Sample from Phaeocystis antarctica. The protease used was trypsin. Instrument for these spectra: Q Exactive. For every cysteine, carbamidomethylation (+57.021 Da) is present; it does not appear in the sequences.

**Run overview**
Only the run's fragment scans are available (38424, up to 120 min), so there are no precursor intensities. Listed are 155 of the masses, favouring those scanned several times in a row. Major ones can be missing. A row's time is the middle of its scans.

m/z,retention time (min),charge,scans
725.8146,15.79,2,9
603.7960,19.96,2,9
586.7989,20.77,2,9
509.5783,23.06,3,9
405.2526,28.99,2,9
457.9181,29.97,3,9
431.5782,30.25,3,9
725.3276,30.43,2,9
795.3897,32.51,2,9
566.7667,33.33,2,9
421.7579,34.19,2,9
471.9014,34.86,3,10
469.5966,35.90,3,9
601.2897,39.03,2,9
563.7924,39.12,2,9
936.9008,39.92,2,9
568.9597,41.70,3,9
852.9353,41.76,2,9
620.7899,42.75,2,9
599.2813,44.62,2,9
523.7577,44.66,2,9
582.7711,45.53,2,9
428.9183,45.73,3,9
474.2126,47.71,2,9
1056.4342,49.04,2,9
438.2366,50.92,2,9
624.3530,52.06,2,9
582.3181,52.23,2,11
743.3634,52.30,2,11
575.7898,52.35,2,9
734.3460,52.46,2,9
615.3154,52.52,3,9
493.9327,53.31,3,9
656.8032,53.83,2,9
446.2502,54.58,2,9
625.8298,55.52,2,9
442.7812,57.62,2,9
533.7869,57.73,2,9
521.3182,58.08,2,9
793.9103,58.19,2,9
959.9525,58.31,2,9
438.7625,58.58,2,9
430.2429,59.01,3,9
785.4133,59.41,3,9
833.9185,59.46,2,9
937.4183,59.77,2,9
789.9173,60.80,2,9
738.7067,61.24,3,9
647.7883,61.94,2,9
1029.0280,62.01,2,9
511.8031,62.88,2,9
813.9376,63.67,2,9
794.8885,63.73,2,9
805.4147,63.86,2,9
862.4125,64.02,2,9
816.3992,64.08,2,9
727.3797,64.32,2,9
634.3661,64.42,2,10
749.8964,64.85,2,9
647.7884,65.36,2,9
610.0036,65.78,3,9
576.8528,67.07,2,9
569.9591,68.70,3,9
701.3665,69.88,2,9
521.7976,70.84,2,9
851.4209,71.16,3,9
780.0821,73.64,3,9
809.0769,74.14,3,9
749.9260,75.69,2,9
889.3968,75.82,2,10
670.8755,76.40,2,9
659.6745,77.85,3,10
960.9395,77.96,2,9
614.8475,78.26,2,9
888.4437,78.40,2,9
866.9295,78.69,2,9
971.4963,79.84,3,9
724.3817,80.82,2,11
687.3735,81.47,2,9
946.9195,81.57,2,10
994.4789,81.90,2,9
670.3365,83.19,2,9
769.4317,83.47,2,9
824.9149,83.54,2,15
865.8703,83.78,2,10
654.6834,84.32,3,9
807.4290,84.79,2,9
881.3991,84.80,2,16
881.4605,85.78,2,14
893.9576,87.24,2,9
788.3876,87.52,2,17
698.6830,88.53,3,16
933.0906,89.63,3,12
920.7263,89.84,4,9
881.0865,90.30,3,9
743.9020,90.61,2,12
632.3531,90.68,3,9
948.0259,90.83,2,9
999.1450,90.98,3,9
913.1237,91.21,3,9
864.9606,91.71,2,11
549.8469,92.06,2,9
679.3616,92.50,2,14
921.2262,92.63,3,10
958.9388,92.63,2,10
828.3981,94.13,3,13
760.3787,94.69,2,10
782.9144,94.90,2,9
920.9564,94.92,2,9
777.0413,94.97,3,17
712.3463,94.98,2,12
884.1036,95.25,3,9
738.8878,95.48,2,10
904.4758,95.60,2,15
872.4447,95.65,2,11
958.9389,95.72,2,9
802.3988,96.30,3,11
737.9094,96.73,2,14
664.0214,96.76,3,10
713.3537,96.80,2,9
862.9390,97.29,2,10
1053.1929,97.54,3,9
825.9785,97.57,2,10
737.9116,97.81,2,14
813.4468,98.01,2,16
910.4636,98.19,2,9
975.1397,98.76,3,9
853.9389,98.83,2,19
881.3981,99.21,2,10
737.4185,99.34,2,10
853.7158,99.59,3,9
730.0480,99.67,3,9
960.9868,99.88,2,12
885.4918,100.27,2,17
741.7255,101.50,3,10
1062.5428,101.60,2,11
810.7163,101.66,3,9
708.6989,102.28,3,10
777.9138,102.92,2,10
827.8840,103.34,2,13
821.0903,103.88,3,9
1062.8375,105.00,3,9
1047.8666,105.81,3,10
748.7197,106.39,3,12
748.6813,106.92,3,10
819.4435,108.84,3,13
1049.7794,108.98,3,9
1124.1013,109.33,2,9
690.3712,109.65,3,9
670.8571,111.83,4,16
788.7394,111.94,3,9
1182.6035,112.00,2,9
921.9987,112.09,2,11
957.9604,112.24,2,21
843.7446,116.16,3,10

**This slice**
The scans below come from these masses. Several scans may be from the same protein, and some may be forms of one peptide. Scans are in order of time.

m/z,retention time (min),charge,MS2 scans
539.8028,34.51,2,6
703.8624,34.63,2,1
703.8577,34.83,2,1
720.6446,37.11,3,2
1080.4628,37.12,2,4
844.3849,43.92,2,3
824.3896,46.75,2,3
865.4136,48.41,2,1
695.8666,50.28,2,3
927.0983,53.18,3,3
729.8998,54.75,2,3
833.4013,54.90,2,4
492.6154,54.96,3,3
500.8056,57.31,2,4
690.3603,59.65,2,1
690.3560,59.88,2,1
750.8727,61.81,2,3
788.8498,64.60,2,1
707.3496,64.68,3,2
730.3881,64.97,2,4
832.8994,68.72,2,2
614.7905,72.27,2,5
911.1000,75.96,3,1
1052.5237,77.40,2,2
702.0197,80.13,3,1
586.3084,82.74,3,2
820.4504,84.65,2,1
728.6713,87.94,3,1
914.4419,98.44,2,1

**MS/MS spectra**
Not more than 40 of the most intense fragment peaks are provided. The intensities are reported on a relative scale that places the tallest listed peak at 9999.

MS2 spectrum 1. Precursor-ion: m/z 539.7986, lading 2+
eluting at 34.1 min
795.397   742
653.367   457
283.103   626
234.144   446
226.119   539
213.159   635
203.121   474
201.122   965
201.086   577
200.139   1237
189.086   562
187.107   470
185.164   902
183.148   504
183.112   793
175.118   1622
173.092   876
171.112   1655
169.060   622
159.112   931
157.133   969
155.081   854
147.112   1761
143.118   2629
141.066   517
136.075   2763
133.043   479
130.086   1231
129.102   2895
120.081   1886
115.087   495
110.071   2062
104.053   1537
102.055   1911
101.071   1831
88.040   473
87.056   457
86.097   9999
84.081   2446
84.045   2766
Peaks accounted for: 86.097 L/I immonium, 129.102 y1-H2O+, 84.045 Q-NH3 immonium, 143.118 a2+, 84.081 K-NH3 immonium, 120.081 F immonium, 101.071 Q immonium, 147.112 y1+, 171.112 b2+, 130.086 y1-NH3+, 795.397 y7+, 653.367 b7-H2O+, 87.056 N immonium
Interpretation: VALGQTTFNK
Probability: 90%

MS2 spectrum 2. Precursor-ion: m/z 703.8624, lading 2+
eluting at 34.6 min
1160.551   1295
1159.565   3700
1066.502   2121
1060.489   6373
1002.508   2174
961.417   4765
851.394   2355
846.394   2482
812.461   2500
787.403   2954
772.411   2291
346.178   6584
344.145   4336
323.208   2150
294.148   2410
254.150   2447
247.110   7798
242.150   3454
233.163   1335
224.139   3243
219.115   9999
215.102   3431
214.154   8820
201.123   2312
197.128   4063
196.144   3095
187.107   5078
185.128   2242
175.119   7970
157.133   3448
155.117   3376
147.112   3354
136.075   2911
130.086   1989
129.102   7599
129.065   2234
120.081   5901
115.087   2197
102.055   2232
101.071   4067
Peaks accounted for: 214.154 a2+, 129.102 y1-H2O+, 101.071 a1+, 242.150 b2+, 147.112 y1+, 224.139 b2-H2O+, 294.148 y2+, 102.055 E immonium, 1002.508 y10-CH4SO+, 323.208 b3-H2O+, 1066.502 y10+, 130.086 y1-NH3+
Interpretation: QIVTEEGAATLM[Oxidation]K
Probability: 90%

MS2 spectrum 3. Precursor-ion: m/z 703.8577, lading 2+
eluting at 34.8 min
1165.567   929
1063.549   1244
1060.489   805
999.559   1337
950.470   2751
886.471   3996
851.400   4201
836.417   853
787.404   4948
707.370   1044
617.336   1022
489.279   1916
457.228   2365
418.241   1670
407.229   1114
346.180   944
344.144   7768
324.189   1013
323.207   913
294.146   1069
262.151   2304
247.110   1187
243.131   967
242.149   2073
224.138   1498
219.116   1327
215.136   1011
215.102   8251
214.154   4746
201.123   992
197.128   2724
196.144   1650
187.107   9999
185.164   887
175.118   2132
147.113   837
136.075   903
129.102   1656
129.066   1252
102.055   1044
The same precursor as scan 2 and at about the same time. Recurring here: scan 2's b2+, y1+ and y2+.
Peaks accounted for: 214.154 a2+, 242.149 b2+, 129.102 y1-H2O+, 224.138 b2-H2O+, 407.229 y3+, 294.146 y2+, 102.055 E immonium, 707.370 y7+, 324.189 b3-NH3+, 1165.567 y11+, 323.207 b3-H2O+, 836.417 y8+, 147.113 y1+
Interpretation: QIVTEEGAATLM[Oxidation]K
Probability: 90%
Further peaks fit a co-eluting peptide: DVELVM[Oxidation]SQAGVSR/2 at m/z 703.85, with 175.118 y1+, 215.102 b2+, 262.151 y2+, 344.144 b3+, 418.241 y4+, 457.228 b4+, 617.336 y6+, 851.400 y8+, 950.470 y9+, 1063.549 y10+

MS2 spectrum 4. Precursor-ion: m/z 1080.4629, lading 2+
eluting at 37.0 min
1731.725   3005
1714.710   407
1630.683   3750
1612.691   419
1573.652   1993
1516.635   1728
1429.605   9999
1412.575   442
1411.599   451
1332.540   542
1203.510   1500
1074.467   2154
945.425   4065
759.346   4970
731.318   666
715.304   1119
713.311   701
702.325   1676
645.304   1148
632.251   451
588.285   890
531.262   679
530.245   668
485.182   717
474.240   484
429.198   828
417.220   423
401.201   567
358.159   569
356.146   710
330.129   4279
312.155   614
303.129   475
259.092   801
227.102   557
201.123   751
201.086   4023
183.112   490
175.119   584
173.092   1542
Peaks accounted for: 1429.605 y16+, 759.346 y11+, 330.129 b3+, 945.425 y12+, 201.086 b2+, 1630.683 y19+, 1731.725 y20+, 1074.467 y13+, 1573.652 y18+, 1516.635 y17+, 702.325 y10+, 173.092 a2+, 1203.510 y14+, 645.304 y9+, 715.304 y16++, 588.285 y8+, 429.198 b4+, 259.092 EE internal, 201.123 VT internal, 356.146 PEE internal, 713.311 b8-H2O+, 531.262 y7+, 530.245 b5+, 731.318 b8+, 175.119 y1+, 358.159 EEV internal, 401.201 a4+, 227.102 PE internal, 1332.540 y15+, 183.112 VT-H2O internal, 474.240 y6+, 303.129 TGGS internal, 1411.599 y16-H2O+, 1412.575 y16-NH3+, 417.220 y5+, 1714.710 y20-NH3+
Interpretation: AEEVTGGSPEEEWGGGGGGGGGAR
Probability: 99%

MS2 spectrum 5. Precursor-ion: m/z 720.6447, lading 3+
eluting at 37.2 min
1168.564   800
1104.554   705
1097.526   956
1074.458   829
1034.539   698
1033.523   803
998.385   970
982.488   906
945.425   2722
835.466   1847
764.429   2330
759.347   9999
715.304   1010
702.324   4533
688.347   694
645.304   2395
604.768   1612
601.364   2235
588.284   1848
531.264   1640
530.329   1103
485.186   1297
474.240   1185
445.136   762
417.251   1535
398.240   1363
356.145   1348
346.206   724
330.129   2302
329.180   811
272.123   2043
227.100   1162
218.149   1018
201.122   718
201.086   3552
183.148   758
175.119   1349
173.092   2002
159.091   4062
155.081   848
The same neutral mass as scan 4, in a different charge state and at about the same time. Recurring here: that scan's y7+, y8+, y9+, y10+, y11+, y12+, y13+ and y16++.
Peaks accounted for: 759.347 y11+, 702.324 y10+, 159.091 W immonium, 201.086 b2+, 945.425 y12+, 645.304 y9+, 330.129 b3+, 173.092 a2+, 588.284 y8+, 531.264 y7+, 175.119 y1+, 356.145 PEE internal, 485.186 PEEE internal, 474.240 y6+, 227.100 PE internal, 715.304 y16++, 1074.458 y13+, 201.122 VT internal
Interpretation: AEEVTGGSPEEEWGGGGGGGGGAR
Probability: 99%

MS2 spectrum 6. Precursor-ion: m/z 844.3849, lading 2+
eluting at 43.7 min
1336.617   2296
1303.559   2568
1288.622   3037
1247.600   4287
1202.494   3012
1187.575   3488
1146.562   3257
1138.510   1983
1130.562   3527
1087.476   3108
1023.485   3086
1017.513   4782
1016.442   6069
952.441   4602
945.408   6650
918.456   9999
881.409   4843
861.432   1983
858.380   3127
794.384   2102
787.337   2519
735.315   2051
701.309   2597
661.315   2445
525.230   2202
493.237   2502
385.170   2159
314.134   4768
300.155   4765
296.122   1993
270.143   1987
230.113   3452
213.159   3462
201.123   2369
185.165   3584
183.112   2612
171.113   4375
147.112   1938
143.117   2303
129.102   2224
Peaks accounted for: 945.408 y9+, 1016.442 y10+, 881.409 y9-CH4SO+, 314.134 PTD internal, 952.441 y10-CH4SO+, 230.113 AAS internal, 858.380 y8+, 1087.476 y11+, 1023.485 y11-CH4SO+, 1202.494 y12+, 183.112 b2-H2O+, 1303.559 y13+, 787.337 y7+, 493.237 y5+, 201.123 b2+, 1336.617 y14-CH4SO+, 385.170 PTDA internal, 735.315 y15-H2O++, 296.122 PTD-H2O internal, 270.143 b3-H2O+, 1138.510 y12-CH4SO+
Interpretation: ISSPTDAASAFM[Oxidation]SSGSR
Probability: 99%

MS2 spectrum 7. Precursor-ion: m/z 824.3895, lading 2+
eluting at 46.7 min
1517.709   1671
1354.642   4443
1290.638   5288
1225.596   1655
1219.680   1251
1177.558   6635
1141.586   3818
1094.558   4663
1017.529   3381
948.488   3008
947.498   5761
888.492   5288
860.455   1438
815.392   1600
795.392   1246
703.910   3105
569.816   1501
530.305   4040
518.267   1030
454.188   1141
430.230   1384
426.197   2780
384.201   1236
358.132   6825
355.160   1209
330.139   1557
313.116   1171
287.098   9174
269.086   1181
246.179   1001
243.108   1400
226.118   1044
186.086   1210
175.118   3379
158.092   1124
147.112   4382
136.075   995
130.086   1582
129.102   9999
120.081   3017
Peaks accounted for: 129.102 y1-H2O+, 287.098 b3+, 358.132 b4+, 1177.558 y10+, 888.492 y8+, 1290.638 y11+, 147.112 y1+, 530.305 y4+, 1017.529 y9+, 120.081 F immonium, 815.392 precursor-H2O++, 130.086 y1-NH3+, 330.139 a4+, 243.108 GNA internal, 384.201 VHF internal, 186.086 NA internal, 269.086 b3-H2O+, 454.188 b5-NH3+, 158.092 NA-CO internal, 246.179 y2+
Interpretation: DGNALCEGTTVHFVK
Probability: 99%

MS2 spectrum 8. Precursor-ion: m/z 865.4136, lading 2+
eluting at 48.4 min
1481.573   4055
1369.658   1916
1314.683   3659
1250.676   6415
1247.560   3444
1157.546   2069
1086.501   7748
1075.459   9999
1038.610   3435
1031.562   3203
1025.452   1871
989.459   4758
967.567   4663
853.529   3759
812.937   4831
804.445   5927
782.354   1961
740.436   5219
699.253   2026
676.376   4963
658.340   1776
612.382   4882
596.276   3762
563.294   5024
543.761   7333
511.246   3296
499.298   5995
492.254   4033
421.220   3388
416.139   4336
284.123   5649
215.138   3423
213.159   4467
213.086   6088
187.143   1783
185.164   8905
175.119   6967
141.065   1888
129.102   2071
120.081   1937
Peaks accounted for: 175.119 y1+, 1250.676 y12-CH4SO+, 499.298 y5-CH4SO+, 804.445 y7+, 284.123 PDA internal, 740.436 y7-CH4SO+, 563.294 y5+, 676.376 y6+, 612.382 y6-CH4SO+, 967.567 y9-CH4SO+, 416.139 b5+, 492.254 y4+, 1314.683 y12+, 421.220 y3+, 511.246 PDANL internal, 1031.562 y9+, 699.253 b8+
Interpretation: AGGDDPDANLQLAAVM[Oxidation]R
Probability: 99%

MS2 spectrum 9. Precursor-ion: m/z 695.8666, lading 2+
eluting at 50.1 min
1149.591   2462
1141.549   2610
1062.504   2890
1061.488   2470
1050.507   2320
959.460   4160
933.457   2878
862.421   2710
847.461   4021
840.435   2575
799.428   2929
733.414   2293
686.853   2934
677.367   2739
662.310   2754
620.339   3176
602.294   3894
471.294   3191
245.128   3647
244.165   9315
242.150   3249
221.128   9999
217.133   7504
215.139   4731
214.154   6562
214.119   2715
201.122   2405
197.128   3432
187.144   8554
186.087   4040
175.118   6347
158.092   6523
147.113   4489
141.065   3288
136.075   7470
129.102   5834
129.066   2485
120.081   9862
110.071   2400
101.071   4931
Against scan 3, this peptide measures about 15.98 Da lighter. The peaks in common include scan 3's b2+ and y1+. Shifted by that mass: that scan's y11+ to 1149.591.
Peaks accounted for: 214.154 a2+, 129.102 y1-H2O+, 101.071 a1+, 147.113 y1+, 242.150 b2+, 686.853 precursor-H2O++, 1149.591 y11+, 1050.507 y10+
Interpretation: QIVTEEGAATLMK
Probability: 90%

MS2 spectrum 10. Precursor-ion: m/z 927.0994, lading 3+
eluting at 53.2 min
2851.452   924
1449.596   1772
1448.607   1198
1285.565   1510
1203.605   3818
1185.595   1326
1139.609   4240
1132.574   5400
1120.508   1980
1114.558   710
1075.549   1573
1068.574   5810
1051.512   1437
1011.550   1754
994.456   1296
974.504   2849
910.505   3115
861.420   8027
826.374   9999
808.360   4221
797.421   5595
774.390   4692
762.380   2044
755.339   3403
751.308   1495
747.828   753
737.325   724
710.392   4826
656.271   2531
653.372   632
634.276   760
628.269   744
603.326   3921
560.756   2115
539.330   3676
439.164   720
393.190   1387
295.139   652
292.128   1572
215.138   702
Peaks accounted for: 861.420 y8+, 1068.574 y11-CH4SO+, 797.421 y8-CH4SO+, 1132.574 y11+, 710.392 y7-CH4SO+, 774.390 y7+, 1139.609 y12-CH4SO+, 603.326 y5+, 1203.605 y12+, 539.330 y5-CH4SO+, 910.505 y9-CH4SO+, 974.504 y9+, 1011.550 y10-CH4SO+, 1075.549 y10+, 393.190 y3+, 1185.595 y12-H2O+, 1448.607 b13+, 634.276 b12-H2O++, 439.164 GSMY internal, 1114.558 y11-H2O+, 215.138 a2+, 653.372 y6-CH4SO+
Interpretation: EIM[Dioxidation]EHVAPAGSMYQAGTLSGNPLAM[Oxidation]R
Probability: 20%
Close rivals: EIMEHVAPAGSM[Dioxidation]YQAGTLSGNPLAM[Oxidation]R (prob. 15%)
Too few site-determining ions to place the modification firmly.

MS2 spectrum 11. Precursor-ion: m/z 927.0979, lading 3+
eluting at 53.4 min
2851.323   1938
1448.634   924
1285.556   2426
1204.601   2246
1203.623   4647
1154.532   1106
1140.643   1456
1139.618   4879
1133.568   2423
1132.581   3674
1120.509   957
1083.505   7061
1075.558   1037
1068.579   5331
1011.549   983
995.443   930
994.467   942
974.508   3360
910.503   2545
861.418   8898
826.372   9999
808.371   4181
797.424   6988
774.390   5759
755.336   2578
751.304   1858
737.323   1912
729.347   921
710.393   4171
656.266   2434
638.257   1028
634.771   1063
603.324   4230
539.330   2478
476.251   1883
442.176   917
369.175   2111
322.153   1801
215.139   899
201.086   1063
Peaks accounted for: 861.418 y8+, 797.424 y8-CH4SO+, 774.390 y7+, 1068.579 y11-CH4SO+, 1139.618 y12-CH4SO+, 1203.623 y12+, 603.324 y5+, 710.393 y7-CH4SO+, 1132.581 y11+, 974.508 y9+, 539.330 y5-CH4SO+, 1285.556 b12+, 322.153 y2+, 1154.532 b11+, 1075.558 y10+, 994.467 b19-H2O++, 1448.634 b13+, 215.139 a2+
Interpretation: EIM[Dioxidation]EHVAPAGSMYQAGTLSGNPLAM[Oxidation]R
Probability: 25%
Close rivals: EIMEHVAPAGSM[Dioxidation]YQAGTLSGNPLAM[Oxidation]R (prob. 10%)
Too few site-determining ions to place the modification firmly.

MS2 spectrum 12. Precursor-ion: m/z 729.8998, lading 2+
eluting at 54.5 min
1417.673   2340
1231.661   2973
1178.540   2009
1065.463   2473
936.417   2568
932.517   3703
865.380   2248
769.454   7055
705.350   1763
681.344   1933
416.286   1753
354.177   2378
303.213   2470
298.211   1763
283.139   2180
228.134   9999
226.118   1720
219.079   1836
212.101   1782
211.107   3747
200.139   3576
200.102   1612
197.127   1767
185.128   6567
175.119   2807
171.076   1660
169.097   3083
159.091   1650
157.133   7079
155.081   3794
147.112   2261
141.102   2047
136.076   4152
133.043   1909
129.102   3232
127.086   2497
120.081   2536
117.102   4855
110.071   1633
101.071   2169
Peaks accounted for: 228.134 b2+, 769.454 y8+, 136.076 Y immonium, 211.107 b2-NH3+, 932.517 y9+, 200.139 a2+, 129.102 y1-H2O+, 1231.661 y12+, 354.177 PNAA internal, 147.112 y1+, 283.139 PNA internal, 101.071 Q immonium, 416.286 y4+
Interpretation: VQADIYPNAAVGLK
Probability: 90%

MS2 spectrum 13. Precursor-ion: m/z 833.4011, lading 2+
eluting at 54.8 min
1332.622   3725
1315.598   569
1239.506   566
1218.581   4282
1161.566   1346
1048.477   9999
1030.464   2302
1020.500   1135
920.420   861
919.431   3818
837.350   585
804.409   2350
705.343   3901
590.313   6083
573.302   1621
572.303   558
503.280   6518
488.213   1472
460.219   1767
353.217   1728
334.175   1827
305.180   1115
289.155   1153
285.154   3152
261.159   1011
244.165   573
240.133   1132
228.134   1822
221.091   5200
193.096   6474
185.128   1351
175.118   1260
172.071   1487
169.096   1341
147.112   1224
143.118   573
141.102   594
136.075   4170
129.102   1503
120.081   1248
Peaks accounted for: 1048.477 y10+, 503.280 y5+, 193.096 a2+, 590.313 y6+, 221.091 b2+, 1218.581 y12+, 136.075 Y immonium, 705.343 y7+, 919.431 y9+, 1332.622 y13+, 285.154 LNG internal, 804.409 y8+, 1030.464 y10-H2O+, 334.175 b3+, 228.134 LN internal, 460.219 y9++, 129.102 y1-H2O+, 172.071 NG internal, 488.213 b5-NH3+, 1161.566 y11+, 147.112 y1+, 305.180 y3+, 1315.598 y13-NH3+, 572.303 y6-H2O+
Interpretation: GYLNGIEDVDSPTGTK
Probability: 99%

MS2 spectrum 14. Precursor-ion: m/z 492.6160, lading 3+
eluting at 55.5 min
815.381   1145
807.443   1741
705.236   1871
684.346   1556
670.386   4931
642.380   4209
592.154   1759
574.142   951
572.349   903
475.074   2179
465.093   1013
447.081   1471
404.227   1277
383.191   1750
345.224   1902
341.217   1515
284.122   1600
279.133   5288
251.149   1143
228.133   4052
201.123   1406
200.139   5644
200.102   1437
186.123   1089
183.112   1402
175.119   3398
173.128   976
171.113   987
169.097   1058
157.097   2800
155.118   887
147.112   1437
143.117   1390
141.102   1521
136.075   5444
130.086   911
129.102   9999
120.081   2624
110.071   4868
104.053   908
Peaks accounted for: 129.102 a2+, 200.139 a3+, 670.386 y6+, 110.071 H immonium, 228.133 b3+, 175.119 y1+, 157.097 b2+, 345.224 y3+, 807.443 y7+, 200.102 AQ internal, 201.123 TV internal, 183.112 TV-H2O internal, 143.117 VA-CO internal, 404.227 y7++, 251.149 LH internal, 171.113 VA internal, 173.128 TV-CO internal
Interpretation: GVAQTVLHPIDVAR
Probability: 90%

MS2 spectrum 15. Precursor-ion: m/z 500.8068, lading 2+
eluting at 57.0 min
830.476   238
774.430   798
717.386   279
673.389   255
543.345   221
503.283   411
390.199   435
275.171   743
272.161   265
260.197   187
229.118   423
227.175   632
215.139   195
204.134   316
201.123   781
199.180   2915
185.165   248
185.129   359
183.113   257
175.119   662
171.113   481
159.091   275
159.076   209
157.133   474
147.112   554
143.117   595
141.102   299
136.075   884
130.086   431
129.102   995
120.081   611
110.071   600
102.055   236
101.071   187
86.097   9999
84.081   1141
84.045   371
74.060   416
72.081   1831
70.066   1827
Peaks accounted for: 86.097 L/I immonium, 199.180 a2+, 84.081 K-NH3 immonium, 129.102 y1-H2O+, 774.430 y8+, 201.123 LD-CO internal, 275.171 y3+, 227.175 b2+, 143.117 GI-CO internal, 147.112 y1+, 171.113 GI internal, 390.199 y4+, 130.086 y1-NH3+, 229.118 LD internal, 74.060 T immonium, 503.283 y5+, 204.134 y2+, 272.161 ITG internal, 673.389 y7+, 159.076 TG internal, 215.139 IT internal
Interpretation: LITGILDAGK
Probability: 99%

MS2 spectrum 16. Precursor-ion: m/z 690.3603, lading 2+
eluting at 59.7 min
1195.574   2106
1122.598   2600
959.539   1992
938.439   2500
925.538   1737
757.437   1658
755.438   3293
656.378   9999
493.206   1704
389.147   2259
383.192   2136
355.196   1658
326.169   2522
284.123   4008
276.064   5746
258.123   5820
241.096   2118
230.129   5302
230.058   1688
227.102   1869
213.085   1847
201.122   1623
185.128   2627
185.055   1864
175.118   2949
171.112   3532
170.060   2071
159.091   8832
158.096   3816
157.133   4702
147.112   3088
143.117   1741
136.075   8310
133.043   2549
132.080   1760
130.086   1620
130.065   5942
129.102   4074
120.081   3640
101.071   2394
Peaks accounted for: 157.133 a2+, 129.102 y1-H2O+, 120.081 F immonium, 147.112 y1+, 185.128 b2+, 133.043 C(cam) immonium, 938.439 y8+, 1195.574 y11+, 130.086 y1-NH3+
Interpretation: ALGTVNFCEGALK
Probability: 45%

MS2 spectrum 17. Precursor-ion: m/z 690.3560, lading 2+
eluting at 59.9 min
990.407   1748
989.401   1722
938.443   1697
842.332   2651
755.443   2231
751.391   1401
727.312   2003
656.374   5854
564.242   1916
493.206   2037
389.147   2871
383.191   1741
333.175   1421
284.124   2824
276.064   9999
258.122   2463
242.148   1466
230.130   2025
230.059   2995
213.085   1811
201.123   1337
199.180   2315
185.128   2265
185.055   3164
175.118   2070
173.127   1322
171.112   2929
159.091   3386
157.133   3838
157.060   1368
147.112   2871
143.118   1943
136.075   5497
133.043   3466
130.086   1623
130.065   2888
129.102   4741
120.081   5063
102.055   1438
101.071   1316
Peaks accounted for: 120.081 F immonium, 129.102 y1-H2O+, 157.133 a2+, 133.043 C(cam) immonium, 147.112 y1+, 185.128 b2+, 938.443 y8+, 130.086 y1-NH3+, 242.148 b3+, 102.055 E immonium
Interpretation: ALGTVNFCEGALK
Probability: 90%

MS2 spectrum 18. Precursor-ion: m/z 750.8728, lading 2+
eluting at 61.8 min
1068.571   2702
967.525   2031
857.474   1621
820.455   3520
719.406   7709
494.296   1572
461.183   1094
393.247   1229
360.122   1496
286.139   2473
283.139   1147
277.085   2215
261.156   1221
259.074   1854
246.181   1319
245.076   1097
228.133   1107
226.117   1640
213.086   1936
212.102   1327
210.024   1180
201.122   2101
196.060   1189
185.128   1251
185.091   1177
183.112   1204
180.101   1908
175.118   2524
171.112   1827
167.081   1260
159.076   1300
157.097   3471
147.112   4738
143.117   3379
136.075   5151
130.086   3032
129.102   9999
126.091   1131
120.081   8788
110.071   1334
Peaks accounted for: 129.102 a2+, 120.081 F immonium, 719.406 y6+, 147.112 y1+, 820.455 y7+, 157.097 b2+, 130.086 y1-NH3+, 1068.571 y9+, 286.139 b3+, 277.085 EM[Oxidation] internal, 967.525 y8+, 259.074 EM[Oxidation]-H2O internal, 226.117 PQ internal, 494.296 y4+, 246.181 y2+, 393.247 y3+
Interpretation: GVEM[Oxidation]TFTPQTFVK
Probability: 99%

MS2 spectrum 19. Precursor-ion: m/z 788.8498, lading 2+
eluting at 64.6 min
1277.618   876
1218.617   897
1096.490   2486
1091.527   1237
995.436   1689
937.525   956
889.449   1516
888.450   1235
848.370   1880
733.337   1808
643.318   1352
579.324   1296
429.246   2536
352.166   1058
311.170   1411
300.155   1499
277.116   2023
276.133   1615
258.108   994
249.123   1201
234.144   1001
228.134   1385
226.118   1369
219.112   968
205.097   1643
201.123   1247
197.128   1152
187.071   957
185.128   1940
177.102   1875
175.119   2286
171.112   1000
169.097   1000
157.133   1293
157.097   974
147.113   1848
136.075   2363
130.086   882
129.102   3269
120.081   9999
Peaks accounted for: 120.081 F immonium, 129.102 y1-H2O+, 1096.490 y10+, 848.370 y8+, 177.102 a2+, 147.113 y1+, 733.337 y7+, 995.436 y9+, 205.097 b2+, 352.166 b3+, 234.144 y2+, 130.086 y1-NH3+
Interpretation: GFFETFDGENQASK
Probability: 99%

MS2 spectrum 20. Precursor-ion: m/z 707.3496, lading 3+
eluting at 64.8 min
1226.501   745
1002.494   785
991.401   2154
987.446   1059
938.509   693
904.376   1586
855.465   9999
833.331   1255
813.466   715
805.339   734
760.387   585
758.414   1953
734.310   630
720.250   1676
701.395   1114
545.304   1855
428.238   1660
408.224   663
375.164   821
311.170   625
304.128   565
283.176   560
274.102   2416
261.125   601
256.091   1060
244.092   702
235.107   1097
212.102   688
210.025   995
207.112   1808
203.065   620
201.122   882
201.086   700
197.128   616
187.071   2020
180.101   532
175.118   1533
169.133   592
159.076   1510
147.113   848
Peaks accounted for: 855.465 y9+, 274.102 b3+, 187.071 DA internal, 758.414 y8+, 545.304 y5+, 428.238 y9++, 175.118 y1+, 159.076 DA-CO internal, 701.395 y7+, 256.091 b3-H2O+, 987.446 b10-H2O+, 201.122 VT internal, 1002.494 y10+, 805.339 b8+, 201.086 AE internal, 938.509 y10-CH4SO+, 212.102 PGG internal, 734.310 b7+, 311.170 PGGV internal, 203.065 b2+, 197.128 PV internal, 261.125 LM[Oxidation] internal, 169.133 PV-CO internal
Interpretation: SDALM[Oxidation]AEAVTLM[Oxidation]PGGVSSPVR
Probability: 99%

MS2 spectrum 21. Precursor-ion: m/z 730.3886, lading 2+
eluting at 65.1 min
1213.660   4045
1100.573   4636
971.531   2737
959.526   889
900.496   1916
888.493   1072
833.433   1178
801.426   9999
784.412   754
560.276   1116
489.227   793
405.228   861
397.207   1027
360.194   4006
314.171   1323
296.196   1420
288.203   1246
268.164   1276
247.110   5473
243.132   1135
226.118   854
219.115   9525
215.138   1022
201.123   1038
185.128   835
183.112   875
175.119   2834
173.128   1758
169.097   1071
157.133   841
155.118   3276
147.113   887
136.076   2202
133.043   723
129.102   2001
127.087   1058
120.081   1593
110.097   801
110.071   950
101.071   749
Peaks accounted for: 801.426 y7+, 219.115 a2+, 247.110 b2+, 1100.573 y10+, 1213.660 y11+, 360.194 b3+, 175.119 y1+, 971.531 y9+, 900.496 y8+, 296.196 b3-CH4SO+, 314.171 IEA internal, 268.164 AVP internal, 243.132 IE internal, 560.276 b5+, 169.097 PA internal, 397.207 EAVP internal, 215.138 IE-CO internal, 183.112 b2-CH4SO+, 405.228 y3+
Interpretation: M[Oxidation]VIEAVPAVEMVR
Probability: 99%

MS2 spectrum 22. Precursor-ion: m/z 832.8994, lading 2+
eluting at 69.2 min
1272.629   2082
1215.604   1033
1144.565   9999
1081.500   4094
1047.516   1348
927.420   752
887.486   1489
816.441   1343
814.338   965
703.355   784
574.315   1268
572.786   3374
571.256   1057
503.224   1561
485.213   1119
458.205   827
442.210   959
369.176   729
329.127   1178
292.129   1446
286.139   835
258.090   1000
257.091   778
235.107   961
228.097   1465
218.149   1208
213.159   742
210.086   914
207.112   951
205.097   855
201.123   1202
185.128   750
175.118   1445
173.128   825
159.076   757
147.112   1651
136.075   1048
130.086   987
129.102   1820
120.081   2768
Peaks accounted for: 1144.565 y10+, 572.786 y10++, 120.081 F immonium, 1272.629 y12+, 129.102 y1-H2O+, 147.112 y1+, 503.224 b6-H2O+, 887.486 y8+, 228.097 b3-H2O+, 292.129 SFG internal, 1047.516 y9+, 816.441 y7+, 574.315 y5+, 218.149 y2+, 201.123 y2-NH3+, 329.127 APC internal, 571.256 PCALE internal, 1215.604 y11+, 258.090 PC internal, 130.086 y1-NH3+, 235.107 SF internal, 442.210 PCAL internal, 207.112 SF-CO internal, 205.097 FG internal, 703.355 y6+, 159.076 b2+, 185.128 AL internal
Interpretation: GTSFGAPCALENELAK
Probability: 99%

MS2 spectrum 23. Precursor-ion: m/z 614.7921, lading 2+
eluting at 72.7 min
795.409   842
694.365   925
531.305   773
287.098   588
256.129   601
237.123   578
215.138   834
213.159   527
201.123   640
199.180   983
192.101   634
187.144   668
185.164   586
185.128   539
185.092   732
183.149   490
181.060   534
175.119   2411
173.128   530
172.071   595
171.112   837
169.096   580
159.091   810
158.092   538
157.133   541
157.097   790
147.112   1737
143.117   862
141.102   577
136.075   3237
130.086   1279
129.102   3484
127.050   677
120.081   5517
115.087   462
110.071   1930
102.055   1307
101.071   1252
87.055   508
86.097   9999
Peaks accounted for: 86.097 L/I immonium, 120.081 F immonium, 136.075 Y immonium, 175.119 y1+, 694.365 y5+, 795.409 y6+, 159.091 W immonium, 531.305 y4+, 172.071 b2+, 287.098 b3+, 158.092 y1-NH3+, 87.055 N immonium
Interpretation: GNDFTYGWIR
Probability: 99%

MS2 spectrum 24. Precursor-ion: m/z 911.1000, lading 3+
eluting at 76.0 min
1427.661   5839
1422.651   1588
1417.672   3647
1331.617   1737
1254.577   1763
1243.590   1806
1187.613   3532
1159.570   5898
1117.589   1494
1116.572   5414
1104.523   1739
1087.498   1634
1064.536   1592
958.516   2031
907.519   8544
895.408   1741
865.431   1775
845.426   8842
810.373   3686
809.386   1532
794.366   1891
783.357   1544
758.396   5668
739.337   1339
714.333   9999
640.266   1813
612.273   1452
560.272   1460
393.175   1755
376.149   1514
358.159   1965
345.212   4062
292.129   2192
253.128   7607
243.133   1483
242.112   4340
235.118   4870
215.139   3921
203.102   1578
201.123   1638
Peaks accounted for: 845.426 y8+, 758.396 y7+, 1116.572 y11+, 215.139 a2+, 810.373 b7+, 1187.613 y12+, 958.516 y9+, 640.266 b5+, 1104.523 b11-H2O+, 243.133 b2+, 739.337 b6+
Interpretation: EIMEHVAPAGSMYQAGTLSGNPLAMR
Probability: 90%

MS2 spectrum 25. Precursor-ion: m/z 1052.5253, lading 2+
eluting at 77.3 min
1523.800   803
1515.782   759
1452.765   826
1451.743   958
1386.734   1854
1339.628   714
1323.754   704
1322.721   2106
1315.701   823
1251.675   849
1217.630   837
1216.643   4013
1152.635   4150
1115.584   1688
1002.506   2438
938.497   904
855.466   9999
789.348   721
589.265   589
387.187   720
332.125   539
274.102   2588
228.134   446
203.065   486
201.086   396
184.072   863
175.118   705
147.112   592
Relative to scan 20, this peptide measures about 15.99 Da lighter. Shared peaks include that scan's b2+, b3+, y1+, y9+ and y10+. Shifted by that mass: scan 20's b8+ to 789.348.
Peaks accounted for: 855.466 y9+, 1152.635 y12-CH4SO+, 1216.643 y12+, 274.102 b3+, 1002.506 y10+, 1386.734 y14+, 1115.584 y11+, 938.497 y10-CH4SO+, 1315.701 y13+, 1515.782 y15+, 789.348 b8+, 387.187 b4+, 175.118 y1+, 589.265 b6+, 332.125 MAE internal, 203.065 b2+, 201.086 AE internal
Interpretation: SDALMAEAVTLM[Oxidation]PGGVSSPVR
Probability: 99%

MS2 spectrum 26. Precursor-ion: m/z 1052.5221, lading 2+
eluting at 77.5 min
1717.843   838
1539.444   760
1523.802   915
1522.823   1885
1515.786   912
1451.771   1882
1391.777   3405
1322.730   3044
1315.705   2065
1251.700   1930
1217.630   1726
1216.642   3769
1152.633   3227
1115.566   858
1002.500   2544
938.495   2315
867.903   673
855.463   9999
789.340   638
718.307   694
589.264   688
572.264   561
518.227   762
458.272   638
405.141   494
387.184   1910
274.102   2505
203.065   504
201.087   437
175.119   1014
Same precursor as scan 25 and at about the same time. The peaks in common include scan 25's b6+, b8+, y1+, y9+, y10+, y12+, y13+ and y15+.
Peaks accounted for: 855.463 y9+, 1216.642 y12+, 1152.633 y12-CH4SO+, 1322.730 y14-CH4SO+, 1002.500 y10+, 274.102 b3+, 1315.705 y13+, 1251.700 y13-CH4SO+, 387.184 b4+, 1522.823 y16-CH4SO+, 1451.771 y15-CH4SO+, 175.119 y1+, 1515.786 y15+, 1717.843 y17+, 518.227 b5+, 718.307 b7+, 589.264 b6+, 789.340 b8+, 458.272 y4+, 203.065 b2+, 201.087 AE internal
Interpretation: SDALMAEAVTLM[Oxidation]PGGVSSPVR
Probability: 99%

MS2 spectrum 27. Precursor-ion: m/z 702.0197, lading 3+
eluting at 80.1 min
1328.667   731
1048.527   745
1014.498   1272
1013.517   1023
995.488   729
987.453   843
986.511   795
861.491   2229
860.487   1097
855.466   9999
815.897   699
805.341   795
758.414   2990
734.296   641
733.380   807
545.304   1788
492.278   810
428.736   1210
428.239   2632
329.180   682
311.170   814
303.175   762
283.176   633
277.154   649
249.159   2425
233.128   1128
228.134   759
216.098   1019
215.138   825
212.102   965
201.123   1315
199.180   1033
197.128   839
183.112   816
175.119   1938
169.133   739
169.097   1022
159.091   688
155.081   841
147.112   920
Compared with scan 20, this peptide measures about 15.99 Da lighter. The peaks in common include scan 20's b7+, b8+, y1+, y5+, y8+, y9+ and y9++. Shifted by that mass: that scan's y10+ to 986.511.
Peaks accounted for: 855.466 y9+, 758.414 y8+, 428.239 y9++, 175.119 y1+, 545.304 y5+, 201.123 VT internal, 212.102 PGG internal, 987.453 b10-H2O+, 155.081 PG internal, 197.128 PV internal, 215.138 TL internal, 183.112 VT-H2O internal, 311.170 PGGV internal, 986.511 y10+, 805.341 b8+, 169.133 PV-CO internal, 734.296 b7+
Interpretation: SDALM[Oxidation]AEAVTLMPGGVSSPVR
Probability: 90%

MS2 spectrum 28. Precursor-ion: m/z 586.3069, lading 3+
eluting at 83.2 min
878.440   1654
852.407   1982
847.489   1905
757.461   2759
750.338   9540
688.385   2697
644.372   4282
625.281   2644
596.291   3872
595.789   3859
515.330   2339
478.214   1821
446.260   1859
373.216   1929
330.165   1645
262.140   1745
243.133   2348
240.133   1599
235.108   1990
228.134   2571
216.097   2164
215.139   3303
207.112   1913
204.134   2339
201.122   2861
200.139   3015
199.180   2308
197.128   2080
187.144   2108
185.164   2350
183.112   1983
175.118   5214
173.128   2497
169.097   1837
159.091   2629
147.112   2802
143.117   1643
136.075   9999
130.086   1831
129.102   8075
Peaks accounted for: 175.118 y1+, 644.372 y5+, 757.461 y6+, 185.164 a2+, 515.330 y4+
Interpretation: VLQDEASQELEQVLR
Probability: 90%

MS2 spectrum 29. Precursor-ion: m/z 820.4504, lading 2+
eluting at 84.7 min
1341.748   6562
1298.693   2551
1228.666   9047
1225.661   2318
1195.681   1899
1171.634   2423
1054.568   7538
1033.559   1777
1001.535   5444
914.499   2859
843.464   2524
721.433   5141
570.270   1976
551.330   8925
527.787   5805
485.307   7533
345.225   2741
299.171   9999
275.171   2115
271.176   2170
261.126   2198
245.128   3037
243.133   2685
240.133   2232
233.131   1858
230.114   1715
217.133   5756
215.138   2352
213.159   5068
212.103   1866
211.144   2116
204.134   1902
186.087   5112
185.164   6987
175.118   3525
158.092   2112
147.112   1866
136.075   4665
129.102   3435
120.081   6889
Peaks accounted for: 299.171 b3+, 1228.666 y13+, 1341.748 y14+, 1001.535 y10+, 186.087 b2+, 175.118 y1+, 914.499 y9+, 345.225 y3+, 843.464 y8+, 1171.634 y12+, 271.176 a3+, 158.092 a2+, 212.103 SAA-H2O internal, 230.114 SAA internal
Interpretation: NALLGGLSAAQLADVAR
Probability: 90%

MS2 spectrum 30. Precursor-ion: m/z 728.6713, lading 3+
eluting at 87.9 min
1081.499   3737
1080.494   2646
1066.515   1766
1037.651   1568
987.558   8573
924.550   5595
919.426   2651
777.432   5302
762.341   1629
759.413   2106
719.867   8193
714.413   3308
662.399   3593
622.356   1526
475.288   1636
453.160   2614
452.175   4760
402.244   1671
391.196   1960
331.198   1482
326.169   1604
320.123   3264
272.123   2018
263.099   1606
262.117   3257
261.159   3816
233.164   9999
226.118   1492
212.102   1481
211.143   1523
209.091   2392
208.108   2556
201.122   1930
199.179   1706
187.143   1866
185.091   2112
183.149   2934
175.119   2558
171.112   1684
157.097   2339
Peaks accounted for: 233.164 a2+, 261.159 b2+, 759.413 y6+, 1066.515 y8+, 475.288 y4+, 762.341 y13++, 622.356 y5+
Interpretation: FISPTDGGDDLFCHFSQIK
Probability: 90%

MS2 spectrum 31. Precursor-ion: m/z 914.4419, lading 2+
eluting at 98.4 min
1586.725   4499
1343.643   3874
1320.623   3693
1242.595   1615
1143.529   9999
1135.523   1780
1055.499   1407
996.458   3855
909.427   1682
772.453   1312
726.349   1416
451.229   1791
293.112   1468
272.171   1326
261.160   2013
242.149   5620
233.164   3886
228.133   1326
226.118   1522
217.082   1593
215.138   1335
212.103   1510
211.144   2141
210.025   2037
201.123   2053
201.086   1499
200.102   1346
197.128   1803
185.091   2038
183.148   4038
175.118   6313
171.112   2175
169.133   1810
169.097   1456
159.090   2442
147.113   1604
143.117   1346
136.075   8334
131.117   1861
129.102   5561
Peaks accounted for: 1143.529 y9+, 175.118 y1+, 242.149 b2+, 1586.725 y13+, 1343.643 y11+, 996.458 y8+, 451.229 y3+, 909.427 y7+, 1242.595 y10+
Interpretation: LQQDTVFSTLEDFER
Probability: 99%

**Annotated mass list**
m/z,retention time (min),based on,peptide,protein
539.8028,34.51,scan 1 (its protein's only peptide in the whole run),VALGQTTFNK,Peptidylprolyl isomerase (A0A7S0H6R9) (rests on one peptide)
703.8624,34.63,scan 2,QIVTEEGAATLM[Oxidation]K,Mitochondrial carrier protein (A0A7S0E9M4)
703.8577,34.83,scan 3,QIVTEEGAATLM[Oxidation]K,Mitochondrial carrier protein (A0A7S0E9M4)
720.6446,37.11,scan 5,AEEVTGGSPEEEWGGGGGGGGGAR,CSD domain-containing protein (A0A7S0E1C4)
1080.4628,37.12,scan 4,AEEVTGGSPEEEWGGGGGGGGGAR,CSD domain-containing protein (A0A7S0E1C4)
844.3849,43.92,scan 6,ISSPTDAASAFM[Oxidation]SSGSR,Band 7 domain-containing protein (A0A7S0HPH7)
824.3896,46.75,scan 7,DGNALCEGTTVHFVK,CSD domain-containing protein (A0A7S0E1C4)
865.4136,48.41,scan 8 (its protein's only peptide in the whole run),AGGDDPDANLQLAAVM[Oxidation]R,Transcriptional regulator TACO1-like protein (A0A7S0HHA4) (rests on one peptide)
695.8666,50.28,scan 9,QIVTEEGAATLMK,Mitochondrial carrier protein (A0A7S0E9M4)
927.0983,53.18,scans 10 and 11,EIM[Dioxidation]EHVAPAGSMYQAGTLSGNPLAM[Oxidation]R (only a guess),"glutamate-1-semialdehyde 2,1-aminomutase (A0A7S0F5C6), if the peptide is right"
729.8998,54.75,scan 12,VQADIYPNAAVGLK,Mitochondrial carrier protein (A0A7S0E9M4)
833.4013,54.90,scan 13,GYLNGIEDVDSPTGTK,DUF305 domain-containing protein (A0A7S0EDW2)
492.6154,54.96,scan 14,GVAQTVLHPIDVAR,Mitochondrial carrier protein (A0A7S0E9M4)
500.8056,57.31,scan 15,LITGILDAGK,"glutamate-1-semialdehyde 2,1-aminomutase (A0A7S0F5C6)"
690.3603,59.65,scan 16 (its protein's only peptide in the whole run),ALGTVNFCEGALK (only a guess),"NADP-dependent oxidoreductase domain-containing protein (A0A7S0EVD4), if the peptide is right (rests on one peptide)"
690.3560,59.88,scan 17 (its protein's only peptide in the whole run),ALGTVNFCEGALK,NADP-dependent oxidoreductase domain-containing protein (A0A7S0EVD4) (rests on one peptide)
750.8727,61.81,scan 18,GVEM[Oxidation]TFTPQTFVK,Mitochondrial carrier protein (A0A7S0E9M4)
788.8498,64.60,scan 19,GFFETFDGENQASK,Uncharacterized protein (A0A6T7TWZ9)
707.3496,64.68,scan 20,SDALM[Oxidation]AEAVTLM[Oxidation]PGGVSSPVR,"glutamate-1-semialdehyde 2,1-aminomutase (A0A7S0F5C6)"
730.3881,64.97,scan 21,M[Oxidation]VIEAVPAVEMVR,"glutamate-1-semialdehyde 2,1-aminomutase (A0A7S0F5C6)"
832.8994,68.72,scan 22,GTSFGAPCALENELAK,"glutamate-1-semialdehyde 2,1-aminomutase (A0A7S0F5C6)"
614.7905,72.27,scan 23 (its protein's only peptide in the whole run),GNDFTYGWIR,Uncharacterized protein (A0A7S0HHL0) (rests on one peptide)
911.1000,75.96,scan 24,EIMEHVAPAGSMYQAGTLSGNPLAMR,"glutamate-1-semialdehyde 2,1-aminomutase (A0A7S0F5C6)"
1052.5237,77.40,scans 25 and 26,SDALMAEAVTLM[Oxidation]PGGVSSPVR,"glutamate-1-semialdehyde 2,1-aminomutase (A0A7S0F5C6)"
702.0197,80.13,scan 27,SDALM[Oxidation]AEAVTLMPGGVSSPVR,"glutamate-1-semialdehyde 2,1-aminomutase (A0A7S0F5C6)"
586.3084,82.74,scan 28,VLQDEASQELEQVLR,Band 7 domain-containing protein (A0A7S0HPH7)
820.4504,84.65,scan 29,NALLGGLSAAQLADVAR,Helicase ATP-binding domain-containing protein (A0A7S0F0X3)
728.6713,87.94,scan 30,FISPTDGGDDLFCHFSQIK,CSD domain-containing protein (A0A7S0E1C4)
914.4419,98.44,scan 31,LQQDTVFSTLEDFER,G domain-containing protein (A0A7S0H5H3)

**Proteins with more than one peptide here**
- Scans 2, 3, 9, 12, 14 and 18: 4 peptides of Mitochondrial carrier protein (PANT1444_LOCUS5115, A0A7S0E9M4). These scans cover residues 53-66, 73-85, 148-161 and 254-266 of its 305 residues.
- Scans 4, 5, 7 and 30: 3 peptides of CSD domain-containing protein (PANT1444_LOCUS2138, A0A7S0E1C4). These scans cover residues 16-39 and 71-104 of its 138 residues.
- Scans 6 and 28: 2 peptides of Band 7 domain-containing protein (PANT1444_LOCUS13006, A0A7S0HPH7). These scans cover residues 18-34 and 232-246 of its 416 residues.
- Scans 15, 20, 21, 22, 24, 25, 26 and 27: 5 peptides of glutamate-1-semialdehyde 2,1-aminomutase (PANT1444_LOCUS16460, A0A7S0F5C6). These scans cover residues 51-71, 129-157, 328-353 and 378-387 of its 472 residues. Scans 10 and 11 may belong here too.